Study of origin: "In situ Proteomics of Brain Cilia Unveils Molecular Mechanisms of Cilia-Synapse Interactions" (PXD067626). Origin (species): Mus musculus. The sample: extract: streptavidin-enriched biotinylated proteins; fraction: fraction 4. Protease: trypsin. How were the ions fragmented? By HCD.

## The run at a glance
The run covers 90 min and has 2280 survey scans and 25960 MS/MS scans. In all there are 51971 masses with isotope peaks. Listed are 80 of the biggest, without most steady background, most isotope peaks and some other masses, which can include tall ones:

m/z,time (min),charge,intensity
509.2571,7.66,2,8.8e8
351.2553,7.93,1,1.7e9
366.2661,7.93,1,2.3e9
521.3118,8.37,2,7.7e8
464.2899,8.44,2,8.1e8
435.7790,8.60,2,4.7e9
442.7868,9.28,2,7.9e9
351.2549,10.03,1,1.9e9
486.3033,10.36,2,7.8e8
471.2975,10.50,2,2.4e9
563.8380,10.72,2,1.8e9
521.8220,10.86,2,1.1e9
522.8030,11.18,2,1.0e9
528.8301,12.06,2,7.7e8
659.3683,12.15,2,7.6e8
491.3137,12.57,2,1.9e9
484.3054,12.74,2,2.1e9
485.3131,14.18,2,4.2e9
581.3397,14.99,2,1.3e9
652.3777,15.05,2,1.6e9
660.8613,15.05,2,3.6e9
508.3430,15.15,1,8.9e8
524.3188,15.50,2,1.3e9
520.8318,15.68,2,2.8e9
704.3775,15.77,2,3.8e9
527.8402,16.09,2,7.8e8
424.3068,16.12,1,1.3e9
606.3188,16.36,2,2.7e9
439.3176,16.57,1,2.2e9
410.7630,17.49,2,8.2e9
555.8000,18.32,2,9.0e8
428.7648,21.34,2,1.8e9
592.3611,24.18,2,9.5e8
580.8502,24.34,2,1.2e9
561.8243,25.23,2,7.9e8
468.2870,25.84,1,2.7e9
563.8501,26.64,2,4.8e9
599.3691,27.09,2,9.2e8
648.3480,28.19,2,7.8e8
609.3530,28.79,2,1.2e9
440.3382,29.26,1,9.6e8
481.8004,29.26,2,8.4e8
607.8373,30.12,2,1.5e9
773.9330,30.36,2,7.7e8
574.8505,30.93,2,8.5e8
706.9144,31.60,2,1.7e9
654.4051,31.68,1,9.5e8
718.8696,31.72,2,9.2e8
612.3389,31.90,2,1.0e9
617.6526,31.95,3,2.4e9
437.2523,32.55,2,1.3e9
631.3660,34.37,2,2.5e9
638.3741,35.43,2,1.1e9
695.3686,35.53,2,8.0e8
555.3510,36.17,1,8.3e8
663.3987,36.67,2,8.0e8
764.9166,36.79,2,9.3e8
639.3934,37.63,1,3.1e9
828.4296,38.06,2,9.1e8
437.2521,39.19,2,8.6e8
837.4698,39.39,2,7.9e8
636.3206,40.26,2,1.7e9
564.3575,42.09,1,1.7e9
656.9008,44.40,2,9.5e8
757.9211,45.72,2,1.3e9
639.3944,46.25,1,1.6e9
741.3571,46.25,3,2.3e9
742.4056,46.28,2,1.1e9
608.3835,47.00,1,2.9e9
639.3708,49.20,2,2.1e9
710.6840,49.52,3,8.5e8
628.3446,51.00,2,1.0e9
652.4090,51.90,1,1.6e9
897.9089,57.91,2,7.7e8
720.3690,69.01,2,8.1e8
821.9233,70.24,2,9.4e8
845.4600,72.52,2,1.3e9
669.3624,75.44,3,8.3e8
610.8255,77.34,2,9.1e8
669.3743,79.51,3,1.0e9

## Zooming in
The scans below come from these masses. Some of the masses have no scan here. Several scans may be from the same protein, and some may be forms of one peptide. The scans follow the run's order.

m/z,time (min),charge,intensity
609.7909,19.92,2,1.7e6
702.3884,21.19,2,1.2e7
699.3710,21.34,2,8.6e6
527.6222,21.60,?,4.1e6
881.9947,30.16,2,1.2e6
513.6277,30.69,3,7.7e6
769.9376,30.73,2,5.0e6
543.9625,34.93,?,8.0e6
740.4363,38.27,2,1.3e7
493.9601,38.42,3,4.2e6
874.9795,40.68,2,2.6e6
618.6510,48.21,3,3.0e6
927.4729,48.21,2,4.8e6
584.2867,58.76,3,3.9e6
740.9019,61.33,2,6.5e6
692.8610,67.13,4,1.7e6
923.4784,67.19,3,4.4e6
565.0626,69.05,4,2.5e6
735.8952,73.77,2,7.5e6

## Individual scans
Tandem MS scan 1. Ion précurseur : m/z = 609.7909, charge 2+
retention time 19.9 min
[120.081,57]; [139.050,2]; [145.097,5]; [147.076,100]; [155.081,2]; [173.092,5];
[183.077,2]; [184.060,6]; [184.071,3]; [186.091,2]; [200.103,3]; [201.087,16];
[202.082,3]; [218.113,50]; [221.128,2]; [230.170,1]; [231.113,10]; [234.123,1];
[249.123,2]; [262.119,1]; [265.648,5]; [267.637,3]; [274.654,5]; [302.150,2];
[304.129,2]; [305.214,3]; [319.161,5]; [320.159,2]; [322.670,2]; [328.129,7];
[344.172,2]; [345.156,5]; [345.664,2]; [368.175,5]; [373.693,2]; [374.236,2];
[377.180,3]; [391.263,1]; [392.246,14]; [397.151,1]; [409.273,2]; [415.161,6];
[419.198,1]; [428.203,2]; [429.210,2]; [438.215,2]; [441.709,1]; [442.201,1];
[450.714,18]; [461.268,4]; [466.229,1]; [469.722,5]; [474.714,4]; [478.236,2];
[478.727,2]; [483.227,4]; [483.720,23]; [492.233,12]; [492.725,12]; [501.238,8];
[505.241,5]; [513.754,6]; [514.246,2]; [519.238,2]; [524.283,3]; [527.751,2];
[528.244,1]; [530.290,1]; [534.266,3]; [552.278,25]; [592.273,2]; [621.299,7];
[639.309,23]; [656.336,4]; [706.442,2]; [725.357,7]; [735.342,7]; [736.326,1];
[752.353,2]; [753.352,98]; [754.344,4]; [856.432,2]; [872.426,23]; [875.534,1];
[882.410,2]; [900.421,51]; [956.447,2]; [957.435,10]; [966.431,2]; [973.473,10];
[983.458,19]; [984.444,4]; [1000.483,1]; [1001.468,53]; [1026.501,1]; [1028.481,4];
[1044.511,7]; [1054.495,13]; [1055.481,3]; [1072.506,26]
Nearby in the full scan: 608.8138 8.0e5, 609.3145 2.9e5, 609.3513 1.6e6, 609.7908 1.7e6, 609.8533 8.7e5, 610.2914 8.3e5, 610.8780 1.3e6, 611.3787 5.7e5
Likeliest peptide: [TMTpro]-SC[Carbamidomethyl]SNFTAQ (almost certain, 99%)
Peak assignments: 120.081 [Imm-F], 145.097 [internal-TA-28], 147.076 [y1], 155.081 [internal-TA-18], 173.092 [internal-TA], 184.071 [internal-SN-18], 200.103 [y2-18], 201.087 [y2-17], 202.082 [internal-SN], 218.113 [y2], 221.128 [internal-FT-28], 231.113 [internal-FT-18], 234.123 [internal-NF-28], 249.123 [internal-FT], 262.119 [internal-NF], 302.150 [internal-FTA-18], 305.214 [whole tag], 319.161 [y3], 320.159 [internal-FTA], 392.246 [b1], 466.229 [y4], 524.283 [a2], 534.266 [b2-18], 552.278 [b2], 621.299 [b3-18], 639.309 [b3], 725.357 [a4], 735.342 [b4-18], 736.326 [b4-17], 753.352 [b4], 872.426 [a5], 882.410 [b5-18], 900.421 [b5], 973.473 [a6], 983.458 [b6-18], 984.444 [b6-17], 1001.468 [b6], 1044.511 [a7], 1054.495 [b7-18], 1055.481 [b7-17], 1072.506 [b7]

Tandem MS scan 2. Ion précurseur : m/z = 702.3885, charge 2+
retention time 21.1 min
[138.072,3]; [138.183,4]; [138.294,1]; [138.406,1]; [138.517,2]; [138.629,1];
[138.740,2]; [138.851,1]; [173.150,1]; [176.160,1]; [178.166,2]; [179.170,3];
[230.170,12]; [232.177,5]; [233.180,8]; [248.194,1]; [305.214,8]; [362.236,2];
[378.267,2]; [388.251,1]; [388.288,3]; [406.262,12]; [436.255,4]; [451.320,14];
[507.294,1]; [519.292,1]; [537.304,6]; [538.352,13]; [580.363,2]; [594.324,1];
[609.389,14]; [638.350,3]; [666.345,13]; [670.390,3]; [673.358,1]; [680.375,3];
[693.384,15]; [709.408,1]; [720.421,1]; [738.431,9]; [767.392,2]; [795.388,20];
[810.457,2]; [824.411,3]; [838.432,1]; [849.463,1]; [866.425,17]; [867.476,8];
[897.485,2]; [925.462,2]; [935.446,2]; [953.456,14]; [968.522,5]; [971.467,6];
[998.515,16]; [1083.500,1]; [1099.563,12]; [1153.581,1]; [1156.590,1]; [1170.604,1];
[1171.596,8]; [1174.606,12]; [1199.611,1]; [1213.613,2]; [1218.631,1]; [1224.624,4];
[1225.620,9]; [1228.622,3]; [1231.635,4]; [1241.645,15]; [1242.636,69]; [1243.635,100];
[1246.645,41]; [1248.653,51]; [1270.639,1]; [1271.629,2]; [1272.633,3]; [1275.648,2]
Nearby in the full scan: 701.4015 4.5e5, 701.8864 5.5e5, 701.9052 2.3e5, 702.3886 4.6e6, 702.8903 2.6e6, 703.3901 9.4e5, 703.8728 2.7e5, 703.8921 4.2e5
Likeliest peptide: [TMTpro]-TMEEASK[TMTpro] (almost certain, 99%)
Peak assignments: 305.214 [whole tag], 378.267 [a1], 406.262 [b1], 451.320 [y1], 519.292 [b2-18], 537.304 [b2], 538.352 [y2], 609.389 [y3], 638.350 [a3], 666.345 [b3], 693.384 [precursor-18^2], 720.421 [y4-18], 738.431 [y4], 767.392 [a4], 795.388 [b4], 838.432 [a5], 849.463 [y5-18], 866.425 [b5], 867.476 [y5], 925.462 [a6], 935.446 [b6-18], 953.456 [b6], 998.515 [y6]

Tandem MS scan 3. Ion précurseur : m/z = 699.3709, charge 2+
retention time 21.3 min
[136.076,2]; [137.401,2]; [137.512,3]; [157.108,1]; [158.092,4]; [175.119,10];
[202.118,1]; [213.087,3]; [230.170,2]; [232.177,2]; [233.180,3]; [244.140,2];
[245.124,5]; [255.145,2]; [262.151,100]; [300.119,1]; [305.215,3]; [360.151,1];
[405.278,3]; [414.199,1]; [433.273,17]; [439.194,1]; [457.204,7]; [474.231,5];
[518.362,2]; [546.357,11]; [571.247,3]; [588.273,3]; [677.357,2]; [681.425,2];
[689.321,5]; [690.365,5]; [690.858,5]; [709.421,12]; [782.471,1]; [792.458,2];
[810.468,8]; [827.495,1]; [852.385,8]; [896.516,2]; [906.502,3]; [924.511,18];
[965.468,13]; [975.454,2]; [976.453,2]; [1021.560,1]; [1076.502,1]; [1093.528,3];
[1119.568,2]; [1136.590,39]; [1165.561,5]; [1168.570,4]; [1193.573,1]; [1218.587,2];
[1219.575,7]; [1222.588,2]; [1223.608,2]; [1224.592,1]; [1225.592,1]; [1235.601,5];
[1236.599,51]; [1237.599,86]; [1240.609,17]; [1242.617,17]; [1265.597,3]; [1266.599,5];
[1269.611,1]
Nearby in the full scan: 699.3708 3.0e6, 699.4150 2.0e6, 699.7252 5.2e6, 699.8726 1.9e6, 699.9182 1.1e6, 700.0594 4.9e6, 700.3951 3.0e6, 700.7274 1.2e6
Likeliest peptide: [TMTpro]-QLYTNPDSR (almost certain, 99%)
Peak assignments: 136.076 [Imm-Y], 157.108 [y1-18], 158.092 [y1-17], 175.119 [y1], 213.087 [internal-PD], 244.140 [y2-18], 245.124 [y2-17], 262.151 [y2], 300.119 [internal-PDS], 305.215 [whole tag], 360.151 [y3-17], 405.278 [a1], 433.273 [b1], 457.204 [y4-17], 474.231 [y4], 518.362 [a2], 546.357 [b2], 571.247 [y5-17], 588.273 [y5], 681.425 [a3], 689.321 [y6], 690.365 [precursor-18^2], 690.858 [precursor-17^2], 709.421 [b3], 782.471 [a4], 792.458 [b4-18], 810.468 [b4], 852.385 [y7], 896.516 [a5], 906.502 [b5-18], 924.511 [b5], 965.468 [y8], 1021.560 [b6], 1119.568 [b7-17], 1136.590 [b7]

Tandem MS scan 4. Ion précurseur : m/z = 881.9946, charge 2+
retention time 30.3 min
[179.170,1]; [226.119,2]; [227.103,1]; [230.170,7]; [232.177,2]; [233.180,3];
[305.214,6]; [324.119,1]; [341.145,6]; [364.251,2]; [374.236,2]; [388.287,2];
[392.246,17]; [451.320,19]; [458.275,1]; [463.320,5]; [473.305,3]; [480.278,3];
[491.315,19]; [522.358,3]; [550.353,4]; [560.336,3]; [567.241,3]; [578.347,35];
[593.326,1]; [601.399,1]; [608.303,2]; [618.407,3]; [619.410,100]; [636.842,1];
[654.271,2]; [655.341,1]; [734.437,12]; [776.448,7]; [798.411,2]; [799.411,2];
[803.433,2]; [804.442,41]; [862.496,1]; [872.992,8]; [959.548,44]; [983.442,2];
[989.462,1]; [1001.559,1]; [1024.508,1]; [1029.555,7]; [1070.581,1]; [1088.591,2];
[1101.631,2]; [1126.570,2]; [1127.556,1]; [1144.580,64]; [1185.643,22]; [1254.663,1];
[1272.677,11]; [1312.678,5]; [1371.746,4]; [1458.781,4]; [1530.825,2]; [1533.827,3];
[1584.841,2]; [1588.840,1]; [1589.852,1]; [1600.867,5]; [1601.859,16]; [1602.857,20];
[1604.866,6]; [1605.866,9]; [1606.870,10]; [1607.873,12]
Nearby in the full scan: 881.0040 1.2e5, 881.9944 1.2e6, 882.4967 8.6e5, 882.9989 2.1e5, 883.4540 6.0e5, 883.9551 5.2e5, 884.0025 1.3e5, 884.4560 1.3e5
Likeliest peptide: [TMTpro]-SVSPEPQDPAK[TMTpro] (almost certain, 99%)
Peak assignments: 226.119 [internal-PQ], 227.103 [internal-PE], 305.214 [whole tag], 341.145 [internal-PQD], 364.251 [a1], 392.246 [b1], 451.320 [y1], 463.320 [a2], 473.305 [b2-18], 480.278 [y6^2], 491.315 [b2], 522.358 [y2], 550.353 [a3], 560.336 [b3-18], 567.241 [internal-PEPQD], 578.347 [b3], 593.326 [y8^2], 601.399 [y3-18], 619.410 [y3], 636.842 [y9^2], 734.437 [y4], 776.448 [a5], 804.442 [b5], 862.496 [y5], 872.992 [precursor-18^2], 959.548 [y6], 1001.559 [a7], 1029.555 [b7], 1070.581 [y7-18], 1088.591 [y7], 1126.570 [b8-18], 1127.556 [b8-17], 1144.580 [b8], 1185.643 [y8], 1254.663 [y9-18], 1272.677 [y9], 1312.678 [b10], 1371.746 [y10]

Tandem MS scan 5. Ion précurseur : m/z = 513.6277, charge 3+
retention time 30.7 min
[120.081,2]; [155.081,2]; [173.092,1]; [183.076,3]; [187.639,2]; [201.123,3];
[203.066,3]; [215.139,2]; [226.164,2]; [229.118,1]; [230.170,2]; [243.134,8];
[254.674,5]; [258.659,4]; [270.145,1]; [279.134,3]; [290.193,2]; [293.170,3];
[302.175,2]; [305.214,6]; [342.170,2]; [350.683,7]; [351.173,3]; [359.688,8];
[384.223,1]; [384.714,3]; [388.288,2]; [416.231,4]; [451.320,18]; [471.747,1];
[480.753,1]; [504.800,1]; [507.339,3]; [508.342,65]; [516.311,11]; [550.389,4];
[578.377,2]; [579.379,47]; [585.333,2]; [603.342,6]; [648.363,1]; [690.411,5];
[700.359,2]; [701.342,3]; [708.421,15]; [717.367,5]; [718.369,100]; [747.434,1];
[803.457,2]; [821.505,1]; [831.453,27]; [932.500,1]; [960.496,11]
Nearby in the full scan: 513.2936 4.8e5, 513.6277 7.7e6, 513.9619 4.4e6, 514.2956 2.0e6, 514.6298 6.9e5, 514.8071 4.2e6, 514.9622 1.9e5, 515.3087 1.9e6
Likeliest peptide: [TMTpro]-PNSDLEAGK[TMTpro] (almost certain, 99%)
Peak assignments: 201.123 [internal-DL-28], 203.066 [internal-SD], 215.139 [internal-LE-28], 226.164 [y1^2], 229.118 [internal-DL], 243.134 [internal-LE], 254.674 [y2^2], 290.193 [y3^2], 305.214 [whole tag], 451.320 [y1], 508.342 [y2], 516.311 [b2], 579.379 [y3], 585.333 [b3-18], 603.342 [b3], 690.411 [y4-18], 700.359 [b4-18], 701.342 [b4-17], 708.421 [y4], 718.369 [b4], 803.457 [a5], 821.505 [y5], 831.453 [b5], 932.500 [a6], 960.496 [b6]

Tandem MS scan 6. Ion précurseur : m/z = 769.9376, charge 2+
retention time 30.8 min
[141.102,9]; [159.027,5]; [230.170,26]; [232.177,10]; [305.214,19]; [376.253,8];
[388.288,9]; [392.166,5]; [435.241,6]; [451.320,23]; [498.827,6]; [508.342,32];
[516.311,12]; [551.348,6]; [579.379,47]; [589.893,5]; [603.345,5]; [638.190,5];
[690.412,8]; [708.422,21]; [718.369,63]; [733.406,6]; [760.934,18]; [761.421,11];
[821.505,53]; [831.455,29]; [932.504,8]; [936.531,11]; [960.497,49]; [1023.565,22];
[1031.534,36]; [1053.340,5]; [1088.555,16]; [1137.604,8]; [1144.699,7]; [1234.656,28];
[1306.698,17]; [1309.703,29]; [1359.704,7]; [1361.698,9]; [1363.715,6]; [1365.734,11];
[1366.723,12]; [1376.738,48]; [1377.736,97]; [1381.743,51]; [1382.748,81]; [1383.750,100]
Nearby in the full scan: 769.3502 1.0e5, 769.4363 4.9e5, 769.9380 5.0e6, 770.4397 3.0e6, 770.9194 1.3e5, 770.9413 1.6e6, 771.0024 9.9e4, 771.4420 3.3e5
The same neutral mass as scan 5, in a different charge state and at about the same time. Shared peaks include scan 5's b4, b5, b6, y1, y2, y3, y4 and y5.
Likeliest peptide: [TMTpro]-PNSDLEAGK[TMTpro] (almost certain, 99%)
Peak assignments: 305.214 [whole tag], 451.320 [y1], 508.342 [y2], 516.311 [b2], 579.379 [y3], 603.345 [b3], 690.412 [y4-18], 708.422 [y4], 718.369 [b4], 760.934 [precursor-18^2], 761.421 [precursor-17^2], 821.505 [y5], 831.455 [b5], 932.504 [a6], 936.531 [y6], 960.497 [b6], 1023.565 [y7], 1031.534 [b7], 1088.555 [b8], 1137.604 [y8]

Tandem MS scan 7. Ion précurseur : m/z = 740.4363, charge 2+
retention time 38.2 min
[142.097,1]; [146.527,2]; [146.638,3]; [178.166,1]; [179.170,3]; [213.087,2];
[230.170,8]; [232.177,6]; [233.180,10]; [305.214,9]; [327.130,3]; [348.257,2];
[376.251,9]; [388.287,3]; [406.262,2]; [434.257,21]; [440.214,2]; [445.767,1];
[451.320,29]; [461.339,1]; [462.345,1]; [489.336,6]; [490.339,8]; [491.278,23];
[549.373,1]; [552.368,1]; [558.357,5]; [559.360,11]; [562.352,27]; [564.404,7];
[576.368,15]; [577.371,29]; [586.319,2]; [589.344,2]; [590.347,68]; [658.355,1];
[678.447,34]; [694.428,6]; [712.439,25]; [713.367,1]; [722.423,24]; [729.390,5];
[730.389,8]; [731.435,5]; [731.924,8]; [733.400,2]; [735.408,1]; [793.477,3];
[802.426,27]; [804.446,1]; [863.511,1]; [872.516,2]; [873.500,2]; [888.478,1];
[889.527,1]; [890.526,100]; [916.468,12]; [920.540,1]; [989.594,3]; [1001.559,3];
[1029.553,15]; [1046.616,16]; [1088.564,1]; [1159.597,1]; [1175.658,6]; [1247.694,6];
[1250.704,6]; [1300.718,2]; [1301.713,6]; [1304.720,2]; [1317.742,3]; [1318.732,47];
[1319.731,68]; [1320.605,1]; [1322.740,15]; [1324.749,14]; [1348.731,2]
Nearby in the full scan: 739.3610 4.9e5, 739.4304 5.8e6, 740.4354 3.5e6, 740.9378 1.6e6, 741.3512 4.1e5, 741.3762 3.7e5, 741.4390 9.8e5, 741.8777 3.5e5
Likeliest peptide: [TMTpro]-EGVPDNIK[TMTpro] (almost certain, 99%)
Peak assignments: 213.087 [internal-PD], 305.214 [whole tag], 327.130 [internal-PDN], 406.262 [a1], 434.257 [b1], 440.214 [internal-PDNI], 445.767 [y5^2], 451.320 [y1], 491.278 [b2], 562.352 [a3], 564.404 [y2], 590.347 [b3], 678.447 [y3], 731.435 [precursor-18^2], 731.924 [precursor-17^2], 793.477 [y4], 802.426 [b5], 872.516 [y5-18], 873.500 [y5-17], 888.478 [a6], 890.526 [y5], 916.468 [b6], 989.594 [y6], 1001.559 [a7], 1029.553 [b7], 1046.616 [y7]

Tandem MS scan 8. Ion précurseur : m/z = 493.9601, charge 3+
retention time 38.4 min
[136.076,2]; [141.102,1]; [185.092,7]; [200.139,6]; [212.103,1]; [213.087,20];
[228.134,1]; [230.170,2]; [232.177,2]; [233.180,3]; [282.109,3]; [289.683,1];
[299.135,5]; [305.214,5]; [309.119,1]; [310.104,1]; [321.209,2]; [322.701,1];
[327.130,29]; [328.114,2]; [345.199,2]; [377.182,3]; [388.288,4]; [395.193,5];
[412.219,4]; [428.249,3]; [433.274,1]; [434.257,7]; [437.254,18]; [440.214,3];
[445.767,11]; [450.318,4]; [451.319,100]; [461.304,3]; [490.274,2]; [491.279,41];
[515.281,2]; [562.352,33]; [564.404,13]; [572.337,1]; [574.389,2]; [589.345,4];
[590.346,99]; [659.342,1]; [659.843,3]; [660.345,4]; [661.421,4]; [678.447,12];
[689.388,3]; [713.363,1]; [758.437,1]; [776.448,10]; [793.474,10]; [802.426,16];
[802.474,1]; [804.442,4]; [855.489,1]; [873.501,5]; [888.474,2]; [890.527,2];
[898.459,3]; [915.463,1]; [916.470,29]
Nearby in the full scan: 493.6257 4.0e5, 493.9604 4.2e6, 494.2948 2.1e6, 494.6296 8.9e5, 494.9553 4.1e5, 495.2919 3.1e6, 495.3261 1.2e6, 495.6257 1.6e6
Same neutral mass as scan 7, in a different charge state and at about the same time. Recurring here: scan 7's b5, b6, y1, y2, y3, y4, y5 and y5^2.
Likeliest peptide: [TMTpro]-EGVPDNIK[TMTpro] (almost certain, 99%)
Peak assignments: 185.092 [internal-PD-28], 200.139 [internal-NI-28], 213.087 [internal-PD], 228.134 [internal-NI], 305.214 [whole tag], 327.130 [internal-PDN], 434.257 [b1], 437.254 [y5-17^2], 440.214 [internal-PDNI], 445.767 [y5^2], 451.319 [y1], 491.279 [b2], 562.352 [a3], 564.404 [y2], 572.337 [b3-18], 590.346 [b3], 661.421 [y3-17], 678.447 [y3], 776.448 [y4-17], 793.474 [y4], 802.426 [b5], 873.501 [y5-17], 888.474 [a6], 890.527 [y5], 898.459 [b6-18], 916.470 [b6]

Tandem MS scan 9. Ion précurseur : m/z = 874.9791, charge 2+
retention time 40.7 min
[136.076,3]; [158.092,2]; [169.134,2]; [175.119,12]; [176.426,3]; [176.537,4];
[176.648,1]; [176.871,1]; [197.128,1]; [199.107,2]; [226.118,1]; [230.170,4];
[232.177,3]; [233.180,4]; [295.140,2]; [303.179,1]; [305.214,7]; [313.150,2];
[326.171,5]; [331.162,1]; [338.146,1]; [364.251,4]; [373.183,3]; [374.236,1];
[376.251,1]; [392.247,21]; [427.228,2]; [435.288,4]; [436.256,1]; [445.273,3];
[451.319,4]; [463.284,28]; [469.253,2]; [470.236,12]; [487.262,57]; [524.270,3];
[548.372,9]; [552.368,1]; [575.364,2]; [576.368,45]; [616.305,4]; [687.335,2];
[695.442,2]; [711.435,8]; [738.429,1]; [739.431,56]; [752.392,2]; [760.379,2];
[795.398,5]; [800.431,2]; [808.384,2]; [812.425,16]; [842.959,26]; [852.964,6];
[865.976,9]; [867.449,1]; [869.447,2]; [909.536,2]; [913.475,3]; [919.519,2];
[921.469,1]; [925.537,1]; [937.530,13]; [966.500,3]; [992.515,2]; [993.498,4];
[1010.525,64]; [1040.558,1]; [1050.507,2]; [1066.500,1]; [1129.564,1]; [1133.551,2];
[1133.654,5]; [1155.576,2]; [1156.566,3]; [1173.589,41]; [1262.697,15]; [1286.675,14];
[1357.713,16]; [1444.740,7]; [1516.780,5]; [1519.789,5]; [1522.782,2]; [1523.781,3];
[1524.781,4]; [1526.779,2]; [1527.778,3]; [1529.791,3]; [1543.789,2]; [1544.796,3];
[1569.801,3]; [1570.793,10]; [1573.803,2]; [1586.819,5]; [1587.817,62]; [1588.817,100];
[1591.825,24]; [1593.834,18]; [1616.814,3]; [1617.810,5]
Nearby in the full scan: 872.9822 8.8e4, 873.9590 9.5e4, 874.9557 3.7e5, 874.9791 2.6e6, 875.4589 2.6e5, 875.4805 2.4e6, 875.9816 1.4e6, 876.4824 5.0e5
Likeliest peptide: [TMTpro]-SAIYPTPVEPSQR (almost certain, 99%)
Peak assignments: 136.076 [Imm-Y], 158.092 [y1-17], 169.134 [internal-PV-28], 175.119 [y1], 197.128 [internal-PV], 199.107 [internal-PT], 295.140 [internal-PSQ-18], 303.179 [y2], 305.214 [whole tag], 313.150 [internal-PSQ], 326.171 [internal-PVE], 364.251 [a1], 373.183 [y3-17], 392.247 [b1], 435.288 [a2], 445.273 [b2-18], 463.284 [b2], 469.253 [y4-18], 470.236 [y4-17], 487.262 [y4], 524.270 [internal-PTPVE], 548.372 [a3], 576.368 [b3], 616.305 [y5], 711.435 [a4], 739.431 [b4], 795.398 [y7-17], 812.425 [y7], 865.976 [precursor-18^2], 909.536 [a6], 913.475 [y8], 919.519 [b6-18], 937.530 [b6], 992.515 [y9-18], 993.498 [y9-17], 1010.525 [y9], 1133.654 [b8], 1155.576 [y10-18], 1156.566 [y10-17], 1173.589 [y10], 1262.697 [b9], 1286.675 [y11], 1357.713 [y12]

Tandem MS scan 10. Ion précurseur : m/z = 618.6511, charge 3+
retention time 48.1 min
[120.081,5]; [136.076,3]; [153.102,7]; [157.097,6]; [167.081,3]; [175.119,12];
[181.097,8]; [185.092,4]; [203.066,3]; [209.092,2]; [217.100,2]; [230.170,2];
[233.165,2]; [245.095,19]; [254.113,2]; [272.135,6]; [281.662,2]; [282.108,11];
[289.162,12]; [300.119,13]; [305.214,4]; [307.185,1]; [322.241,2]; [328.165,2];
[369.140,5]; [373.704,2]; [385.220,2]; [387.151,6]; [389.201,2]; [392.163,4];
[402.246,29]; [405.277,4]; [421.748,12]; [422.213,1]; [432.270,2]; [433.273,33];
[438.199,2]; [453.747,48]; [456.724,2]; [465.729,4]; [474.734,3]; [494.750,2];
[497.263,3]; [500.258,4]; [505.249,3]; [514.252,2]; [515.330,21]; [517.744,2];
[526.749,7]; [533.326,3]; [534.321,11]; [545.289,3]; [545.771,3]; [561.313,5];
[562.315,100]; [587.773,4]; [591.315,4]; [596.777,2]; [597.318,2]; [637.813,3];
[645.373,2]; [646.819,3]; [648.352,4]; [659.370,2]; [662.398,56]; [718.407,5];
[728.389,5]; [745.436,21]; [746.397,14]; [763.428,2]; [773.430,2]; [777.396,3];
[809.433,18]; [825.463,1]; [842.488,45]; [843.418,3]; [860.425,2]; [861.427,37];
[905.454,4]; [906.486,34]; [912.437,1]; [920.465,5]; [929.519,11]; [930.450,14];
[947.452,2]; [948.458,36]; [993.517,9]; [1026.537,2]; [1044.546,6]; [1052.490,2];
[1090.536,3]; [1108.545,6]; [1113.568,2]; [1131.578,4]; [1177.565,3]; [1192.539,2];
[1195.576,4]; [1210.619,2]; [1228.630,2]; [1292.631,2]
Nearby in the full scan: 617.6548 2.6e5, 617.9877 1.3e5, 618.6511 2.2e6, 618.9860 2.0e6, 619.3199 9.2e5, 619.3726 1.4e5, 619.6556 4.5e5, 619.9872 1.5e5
Likeliest peptide: [TMTpro]-QEPSDSPM[Oxidation]FIINR (almost certain, 99%)
Peak assignments: 120.081 [Imm-F], 157.097 [internal-PS-28], 167.081 [internal-PS-18], 175.119 [y1], 185.092 [internal-PS], 203.066 [internal-SD], 217.100 [internal-PM[Oxidation]-28], 245.095 [internal-PM[Oxidation]], 272.135 [y2-17], 282.108 [internal-PSD-18], 289.162 [y2], 300.119 [internal-PSD], 305.214 [whole tag], 385.220 [y3-17], 387.151 [internal-PSDS], 392.163 [internal-PM[Oxidation]F], 402.246 [y3], 405.277 [a1], 421.748 [y7-64^2], 433.273 [b1], 453.747 [y7^2], 497.263 [y8^2], 505.249 [internal-PM[Oxidation]FI], 515.330 [y4], 534.321 [a2], 545.289 [b2-17], 545.771 [y9-18^2], 562.315 [b2], 597.318 [precursor-64^3], 637.813 [y11-18^2], 645.373 [y5-17], 646.819 [y11^2], 659.370 [b3], 662.398 [y5], 718.407 [a4], 728.389 [b4-18], 745.436 [y6-64], 746.397 [b4], 809.433 [y6], 842.488 [y7-64], 843.418 [b5-18], 861.427 [b5], 906.486 [y7], 920.465 [a6], 929.519 [y8-64], 930.450 [b6-18], 948.458 [b6], 993.517 [y8], 1044.546 [y9-64], 1090.536 [y9-18], 1108.545 [y9], 1131.578 [y10-64], 1177.565 [y10-18], 1192.539 [b8], 1195.576 [y10], 1228.630 [y11-64], 1292.631 [y11]

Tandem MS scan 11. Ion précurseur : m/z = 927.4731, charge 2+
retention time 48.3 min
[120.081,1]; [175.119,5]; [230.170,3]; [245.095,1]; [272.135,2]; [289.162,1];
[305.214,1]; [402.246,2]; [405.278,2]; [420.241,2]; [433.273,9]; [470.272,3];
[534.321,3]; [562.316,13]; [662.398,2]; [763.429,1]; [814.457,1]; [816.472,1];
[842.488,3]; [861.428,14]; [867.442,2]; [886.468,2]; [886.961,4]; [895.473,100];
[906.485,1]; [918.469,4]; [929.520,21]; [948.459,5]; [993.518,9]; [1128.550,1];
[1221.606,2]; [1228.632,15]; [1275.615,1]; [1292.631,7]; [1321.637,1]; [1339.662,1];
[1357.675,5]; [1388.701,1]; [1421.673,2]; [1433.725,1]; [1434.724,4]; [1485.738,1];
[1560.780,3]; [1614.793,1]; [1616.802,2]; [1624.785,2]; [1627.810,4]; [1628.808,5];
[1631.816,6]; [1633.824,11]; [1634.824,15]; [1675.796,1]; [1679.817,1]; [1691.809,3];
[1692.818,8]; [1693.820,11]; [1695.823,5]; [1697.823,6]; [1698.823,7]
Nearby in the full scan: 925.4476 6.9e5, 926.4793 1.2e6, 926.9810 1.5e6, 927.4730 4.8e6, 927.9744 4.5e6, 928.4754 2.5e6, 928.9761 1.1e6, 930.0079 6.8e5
The same neutral mass as scan 10, in a different charge state and at about the same time. Shared peaks include scan 10's b6, y1, y2, y3, y5, y7, y8 and y11.
Likeliest peptide: [TMTpro]-QEPSDSPM[Oxidation]FIINR (almost certain, 99%)
Peak assignments: 120.081 [Imm-F], 175.119 [y1], 272.135 [y2-17], 289.162 [y2], 305.214 [whole tag], 402.246 [y3], 405.278 [a1], 433.273 [b1], 534.321 [a2], 562.316 [b2], 662.398 [y5], 842.488 [y7-64], 861.428 [b5], 895.473 [precursor-64^2], 906.485 [y7], 918.469 [precursor-18^2], 929.520 [y8-64], 948.459 [b6], 993.518 [y8], 1128.550 [b8-64], 1228.632 [y11-64], 1275.615 [y11-17], 1292.631 [y11], 1357.675 [y12-64], 1388.701 [b10-64], 1421.673 [y12], 1679.817 [b12]

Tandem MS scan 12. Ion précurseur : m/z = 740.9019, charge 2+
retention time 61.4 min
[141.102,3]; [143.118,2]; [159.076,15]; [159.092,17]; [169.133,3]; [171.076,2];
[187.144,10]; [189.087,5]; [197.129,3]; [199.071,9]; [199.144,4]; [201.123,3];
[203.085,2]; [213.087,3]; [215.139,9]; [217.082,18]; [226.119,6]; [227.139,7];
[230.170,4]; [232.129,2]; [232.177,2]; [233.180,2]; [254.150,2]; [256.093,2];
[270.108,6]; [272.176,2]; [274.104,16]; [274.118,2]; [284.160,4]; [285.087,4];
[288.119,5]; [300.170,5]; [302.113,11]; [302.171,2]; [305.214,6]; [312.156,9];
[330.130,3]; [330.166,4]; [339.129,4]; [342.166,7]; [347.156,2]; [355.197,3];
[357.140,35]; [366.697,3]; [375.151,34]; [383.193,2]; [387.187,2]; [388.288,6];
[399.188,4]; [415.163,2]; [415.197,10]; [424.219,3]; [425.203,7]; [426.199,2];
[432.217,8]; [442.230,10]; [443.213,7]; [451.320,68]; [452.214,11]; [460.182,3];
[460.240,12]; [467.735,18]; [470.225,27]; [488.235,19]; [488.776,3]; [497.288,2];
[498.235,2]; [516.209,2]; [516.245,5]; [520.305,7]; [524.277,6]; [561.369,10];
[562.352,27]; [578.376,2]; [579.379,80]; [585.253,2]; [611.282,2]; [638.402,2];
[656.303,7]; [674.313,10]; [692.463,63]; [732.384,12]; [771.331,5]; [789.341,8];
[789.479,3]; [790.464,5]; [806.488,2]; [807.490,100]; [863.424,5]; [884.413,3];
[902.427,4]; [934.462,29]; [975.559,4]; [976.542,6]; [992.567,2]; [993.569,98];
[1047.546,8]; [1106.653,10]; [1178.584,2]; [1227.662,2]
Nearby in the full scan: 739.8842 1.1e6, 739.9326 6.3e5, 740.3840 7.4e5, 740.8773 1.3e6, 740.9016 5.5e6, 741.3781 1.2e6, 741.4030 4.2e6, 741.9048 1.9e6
Likeliest peptide: SADTLWDIQK[TMTpro] (almost certain, 99%)
Peak assignments: 159.076 [b2], 159.092 [Imm-W], 187.144 [internal-TL-28], 189.087 [internal-DT-28], 197.129 [internal-TL-18], 199.071 [internal-DT-18], 215.139 [internal-TL], 217.082 [internal-DT], 256.093 [b3-18], 270.108 [internal-ADT-18], 272.176 [internal-LW-28], 274.104 [b3], 274.118 [internal-WD-28], 288.119 [internal-ADT], 300.170 [internal-LW], 302.113 [internal-WD], 305.214 [whole tag], 312.156 [internal-DTL-18], 330.166 [internal-DTL], 347.156 [a4], 357.140 [b4-18], 375.151 [b4], 415.197 [internal-LWD], 451.320 [y1], 460.240 [a5], 470.225 [b5-18], 488.235 [b5], 488.776 [y5-17^2], 497.288 [y5^2], 516.245 [internal-DTLW], 561.369 [y2-18], 562.352 [y2-17], 579.379 [y2], 656.303 [b6-18], 674.313 [b6], 692.463 [y3], 732.384 [precursor-17^2], 771.331 [b7-18], 789.341 [b7], 789.479 [y4-18], 790.464 [y4-17], 807.490 [y4], 884.413 [b8-18], 902.427 [b8], 975.559 [y5-18], 976.542 [y5-17], 993.569 [y5], 1106.653 [y6]

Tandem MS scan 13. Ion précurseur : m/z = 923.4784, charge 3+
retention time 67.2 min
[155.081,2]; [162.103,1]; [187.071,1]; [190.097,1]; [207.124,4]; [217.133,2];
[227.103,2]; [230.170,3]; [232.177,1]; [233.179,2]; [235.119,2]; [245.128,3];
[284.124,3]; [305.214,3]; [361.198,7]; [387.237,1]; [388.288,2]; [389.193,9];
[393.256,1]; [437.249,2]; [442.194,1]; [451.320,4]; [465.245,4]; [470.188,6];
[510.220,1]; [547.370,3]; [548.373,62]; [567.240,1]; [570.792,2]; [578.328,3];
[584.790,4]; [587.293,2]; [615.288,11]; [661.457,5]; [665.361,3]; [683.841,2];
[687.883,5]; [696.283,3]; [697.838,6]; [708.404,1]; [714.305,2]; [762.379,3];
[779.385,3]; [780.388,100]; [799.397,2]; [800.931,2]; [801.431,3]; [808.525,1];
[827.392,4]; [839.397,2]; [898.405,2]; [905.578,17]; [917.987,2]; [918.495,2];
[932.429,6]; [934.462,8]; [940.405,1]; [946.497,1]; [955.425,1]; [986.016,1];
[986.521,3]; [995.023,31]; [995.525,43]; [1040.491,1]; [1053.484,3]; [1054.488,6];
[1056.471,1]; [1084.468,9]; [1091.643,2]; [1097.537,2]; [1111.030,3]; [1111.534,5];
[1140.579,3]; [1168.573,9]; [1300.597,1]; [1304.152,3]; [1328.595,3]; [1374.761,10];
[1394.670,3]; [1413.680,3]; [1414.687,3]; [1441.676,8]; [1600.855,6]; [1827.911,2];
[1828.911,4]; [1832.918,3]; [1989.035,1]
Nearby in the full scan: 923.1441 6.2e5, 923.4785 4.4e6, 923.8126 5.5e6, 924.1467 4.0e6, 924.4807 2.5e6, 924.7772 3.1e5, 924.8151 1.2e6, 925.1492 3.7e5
Likeliest peptide: [TMTpro]-C[Carbamidomethyl]LSDPGPHPEPGEGEPFIPK[TMTpro] (almost certain, 99%)
Peak assignments: 155.081 [internal-PG], 187.071 [internal-GE], 207.124 [internal-PH-28], 217.133 [internal-PF-28], 227.103 [internal-PE], 235.119 [internal-PH], 245.128 [internal-PF], 284.124 [internal-EPG], 305.214 [whole tag], 389.193 [internal-PGPH], 437.249 [a1], 451.320 [y1], 465.245 [b1], 470.188 [internal-PGEGE], 510.220 [internal-PEPGE], 548.373 [y2], 567.240 [internal-PEPGEG], 578.328 [b2], 584.790 [b8^2], 615.288 [internal-PGPHPE], 661.457 [y3], 665.361 [b3], 687.883 [y10^2], 697.838 [b10^2], 762.379 [b4-18], 780.388 [b4], 800.931 [y12^2], 801.431 [y12^2+i], 808.525 [y4], 839.397 [b13^2], 905.578 [y5], 917.987 [y14^2], 918.495 [y14^2+i], 932.429 [b15^2], 934.462 [b6], 946.497 [y15^2], 986.016 [y16-18^2], 995.023 [y16^2], 995.525 [y16^2+i], 1054.488 [b17^2], 1091.643 [y7], 1111.030 [b18^2], 1111.534 [b18^2+i], 1140.579 [a8], 1168.573 [b8], 1374.761 [y10], 1394.670 [b10], 1600.855 [y12], 1989.035 [y16]

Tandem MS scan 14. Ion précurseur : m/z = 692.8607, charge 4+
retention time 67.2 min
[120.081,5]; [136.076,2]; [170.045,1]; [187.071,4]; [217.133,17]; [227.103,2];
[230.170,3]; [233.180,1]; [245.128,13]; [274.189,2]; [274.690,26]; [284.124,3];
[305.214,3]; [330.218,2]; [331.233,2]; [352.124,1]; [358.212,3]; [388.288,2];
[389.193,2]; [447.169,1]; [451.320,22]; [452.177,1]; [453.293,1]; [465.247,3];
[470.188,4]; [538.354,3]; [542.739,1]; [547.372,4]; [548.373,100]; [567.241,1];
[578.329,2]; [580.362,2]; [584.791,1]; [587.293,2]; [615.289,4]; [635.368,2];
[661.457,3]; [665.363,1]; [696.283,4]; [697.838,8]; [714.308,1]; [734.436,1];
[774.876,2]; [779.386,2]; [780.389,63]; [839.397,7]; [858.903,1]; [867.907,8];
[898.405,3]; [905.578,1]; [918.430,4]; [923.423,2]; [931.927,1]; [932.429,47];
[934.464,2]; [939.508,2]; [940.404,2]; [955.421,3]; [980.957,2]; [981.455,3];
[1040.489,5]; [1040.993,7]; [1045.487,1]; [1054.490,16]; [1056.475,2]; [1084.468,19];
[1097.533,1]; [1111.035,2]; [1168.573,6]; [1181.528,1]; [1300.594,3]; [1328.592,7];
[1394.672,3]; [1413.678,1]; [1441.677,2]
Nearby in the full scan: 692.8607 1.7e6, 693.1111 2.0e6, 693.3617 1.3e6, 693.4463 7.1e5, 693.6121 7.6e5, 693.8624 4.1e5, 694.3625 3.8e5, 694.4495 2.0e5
Same neutral mass as scan 13, in a different charge state and at about the same time. Recurring here: that scan's b13^2, b15^2, b17^2, b18^2, y1, y2, y3 and y5.
Likeliest peptide: [TMTpro]-C[Carbamidomethyl]LSDPGPHPEPGEGEPFIPK[TMTpro] (almost certain, 99%)
Peak assignments: 120.081 [Imm-F], 187.071 [internal-GE], 217.133 [internal-PF-28], 227.103 [internal-PE], 245.128 [internal-PF], 274.690 [y2^2], 284.124 [internal-EPG], 305.214 [whole tag], 331.233 [y3^2], 358.212 [internal-PFI], 389.193 [internal-PGPH], 451.320 [y1], 453.293 [y5^2], 465.247 [b1], 470.188 [internal-PGEGE], 548.373 [y2], 567.241 [internal-PEPGEG], 578.329 [b2], 584.791 [b8^2], 615.289 [internal-PGPHPE], 661.457 [y3], 665.363 [b3], 697.838 [b10^2], 774.876 [b12^2], 780.389 [b4], 839.397 [b13^2], 858.903 [b14-18^2], 867.907 [b14^2], 905.578 [y5], 923.423 [b15-18^2], 932.429 [b15^2], 934.464 [b6], 980.957 [b16^2], 981.455 [b16^2+i], 1045.487 [b17-18^2], 1054.490 [b17^2], 1111.035 [b18^2], 1168.573 [b8], 1394.672 [b10]

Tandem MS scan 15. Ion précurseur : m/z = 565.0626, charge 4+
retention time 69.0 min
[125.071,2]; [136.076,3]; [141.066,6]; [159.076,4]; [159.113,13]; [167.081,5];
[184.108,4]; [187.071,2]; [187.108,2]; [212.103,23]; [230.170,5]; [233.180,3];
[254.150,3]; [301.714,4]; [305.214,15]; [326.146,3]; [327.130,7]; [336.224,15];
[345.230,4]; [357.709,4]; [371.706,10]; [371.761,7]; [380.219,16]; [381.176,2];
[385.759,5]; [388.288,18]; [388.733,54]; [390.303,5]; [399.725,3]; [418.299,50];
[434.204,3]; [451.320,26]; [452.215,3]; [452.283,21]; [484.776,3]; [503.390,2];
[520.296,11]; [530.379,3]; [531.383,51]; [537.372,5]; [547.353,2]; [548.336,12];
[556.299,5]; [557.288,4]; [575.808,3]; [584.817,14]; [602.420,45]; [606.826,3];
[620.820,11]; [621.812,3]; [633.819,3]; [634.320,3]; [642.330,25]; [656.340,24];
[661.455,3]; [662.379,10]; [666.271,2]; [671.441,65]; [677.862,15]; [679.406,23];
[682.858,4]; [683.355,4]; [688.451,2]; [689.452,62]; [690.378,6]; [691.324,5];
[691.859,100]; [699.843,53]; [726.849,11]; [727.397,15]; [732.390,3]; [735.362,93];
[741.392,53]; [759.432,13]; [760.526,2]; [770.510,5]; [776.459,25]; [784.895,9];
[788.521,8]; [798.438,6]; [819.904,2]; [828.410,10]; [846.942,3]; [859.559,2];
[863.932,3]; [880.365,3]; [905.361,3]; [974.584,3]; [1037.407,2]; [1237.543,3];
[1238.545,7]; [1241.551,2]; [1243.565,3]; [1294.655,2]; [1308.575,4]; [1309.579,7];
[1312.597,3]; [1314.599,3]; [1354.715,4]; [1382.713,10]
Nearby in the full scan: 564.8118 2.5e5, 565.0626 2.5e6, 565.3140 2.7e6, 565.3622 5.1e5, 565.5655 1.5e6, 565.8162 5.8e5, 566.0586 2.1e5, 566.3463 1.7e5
Likeliest peptide: no confident match

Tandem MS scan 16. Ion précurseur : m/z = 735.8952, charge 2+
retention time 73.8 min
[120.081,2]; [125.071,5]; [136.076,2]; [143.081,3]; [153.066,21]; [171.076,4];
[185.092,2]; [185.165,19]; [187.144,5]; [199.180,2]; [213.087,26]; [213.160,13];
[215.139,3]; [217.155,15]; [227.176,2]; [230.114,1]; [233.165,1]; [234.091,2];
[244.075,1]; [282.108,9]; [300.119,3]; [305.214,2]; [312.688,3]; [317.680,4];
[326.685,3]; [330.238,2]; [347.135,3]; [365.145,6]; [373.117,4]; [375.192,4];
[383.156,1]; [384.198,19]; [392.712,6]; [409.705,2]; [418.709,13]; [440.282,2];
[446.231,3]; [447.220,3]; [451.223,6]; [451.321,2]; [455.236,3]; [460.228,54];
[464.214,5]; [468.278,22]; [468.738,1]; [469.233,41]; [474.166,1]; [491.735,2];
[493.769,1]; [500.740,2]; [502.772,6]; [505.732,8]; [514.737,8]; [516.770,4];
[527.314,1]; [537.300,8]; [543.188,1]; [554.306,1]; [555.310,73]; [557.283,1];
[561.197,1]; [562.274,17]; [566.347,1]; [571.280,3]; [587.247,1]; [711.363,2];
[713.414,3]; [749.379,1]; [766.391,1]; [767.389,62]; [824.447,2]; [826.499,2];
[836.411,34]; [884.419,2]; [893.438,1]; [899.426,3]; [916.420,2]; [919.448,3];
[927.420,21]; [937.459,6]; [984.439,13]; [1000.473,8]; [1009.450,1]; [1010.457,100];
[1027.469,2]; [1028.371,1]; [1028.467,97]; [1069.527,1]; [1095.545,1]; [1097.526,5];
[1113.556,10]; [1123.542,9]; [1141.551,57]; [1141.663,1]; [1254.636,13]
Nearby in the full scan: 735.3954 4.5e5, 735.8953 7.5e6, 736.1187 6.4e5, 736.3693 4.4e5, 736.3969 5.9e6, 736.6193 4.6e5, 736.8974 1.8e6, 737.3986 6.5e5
Likeliest peptide: [TMTpro]-YSPDC[Carbamidomethyl]TIIVV (almost certain, 99%)
Peak assignments: 136.076 [Imm-Y], 185.092 [internal-SP], 185.165 [internal-IV-28], 187.144 [internal-TI-28], 199.180 [internal-II-28], 213.087 [internal-PD], 213.160 [internal-IV], 215.139 [internal-TI], 217.155 [y2], 227.176 [internal-II], 282.108 [internal-SPD-18], 300.119 [internal-SPD], 305.214 [whole tag], 330.238 [y3], 373.117 [internal-PDC[Carbamidomethyl]], 440.282 [a1], 468.278 [b1], 474.166 [internal-PDC[Carbamidomethyl]T], 527.314 [a2], 537.300 [b2-18], 555.310 [b2], 587.247 [internal-PDC[Carbamidomethyl]TI], 749.379 [b4-18], 767.389 [b4], 899.426 [a5], 927.420 [b5], 1000.473 [a6], 1010.457 [b6-18], 1028.467 [b6], 1113.556 [a7], 1123.542 [b7-18], 1141.551 [b7], 1254.636 [b8]

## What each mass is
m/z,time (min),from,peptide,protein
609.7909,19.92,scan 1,[TMTpro]-SC[Carbamidomethyl]SNFTAQ,Trim2
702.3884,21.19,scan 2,[TMTpro]-TMEEASK[TMTpro],Nmt1
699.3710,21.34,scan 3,[TMTpro]-QLYTNPDSR,Dock4
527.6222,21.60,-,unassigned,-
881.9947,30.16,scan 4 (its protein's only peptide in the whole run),[TMTpro]-SVSPEPQDPAK[TMTpro],Arhgef12 (rests on one peptide)
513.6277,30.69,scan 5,[TMTpro]-PNSDLEAGK[TMTpro],Scn2a (or a close relative)
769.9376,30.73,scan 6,[TMTpro]-PNSDLEAGK[TMTpro],Scn2a (or a close relative)
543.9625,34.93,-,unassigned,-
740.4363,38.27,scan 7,[TMTpro]-EGVPDNIK[TMTpro],Dock4
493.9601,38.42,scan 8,[TMTpro]-EGVPDNIK[TMTpro],Dock4
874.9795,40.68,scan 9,[TMTpro]-SAIYPTPVEPSQR,Dock4
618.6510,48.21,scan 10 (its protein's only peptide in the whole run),[TMTpro]-QEPSDSPM[Oxidation]FIINR,"DSG1 of Homo sapiens (or a close relative), a contaminant (rests on one peptide)"
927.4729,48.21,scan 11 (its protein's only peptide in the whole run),[TMTpro]-QEPSDSPM[Oxidation]FIINR,"DSG1 of Homo sapiens (or a close relative), a contaminant (rests on one peptide)"
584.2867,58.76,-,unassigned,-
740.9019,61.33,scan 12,SADTLWDIQK[TMTpro],Ldhb
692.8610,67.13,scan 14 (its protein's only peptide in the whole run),[TMTpro]-C[Carbamidomethyl]LSDPGPHPEPGEGEPFIPK[TMTpro],Slc9a1 (rests on one peptide)
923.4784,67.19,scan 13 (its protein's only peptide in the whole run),[TMTpro]-C[Carbamidomethyl]LSDPGPHPEPGEGEPFIPK[TMTpro],Slc9a1 (rests on one peptide)
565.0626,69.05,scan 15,unassigned,-
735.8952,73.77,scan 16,[TMTpro]-YSPDC[Carbamidomethyl]TIIVV,Ldhb

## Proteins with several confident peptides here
- Scans 3, 7, 8 and 9: 3 peptides of Dedicator of cytokinesis protein 4 (Dock4, P59764). These scans cover residues 819-827, 1407-1414 and 1733-1745 of its 1978 residues.
- Scans 12 and 16: 2 peptides of L-lactate dehydrogenase B chain (Ldhb, P16125). These scans cover residues 128-137 and 320-329 of its 334 residues.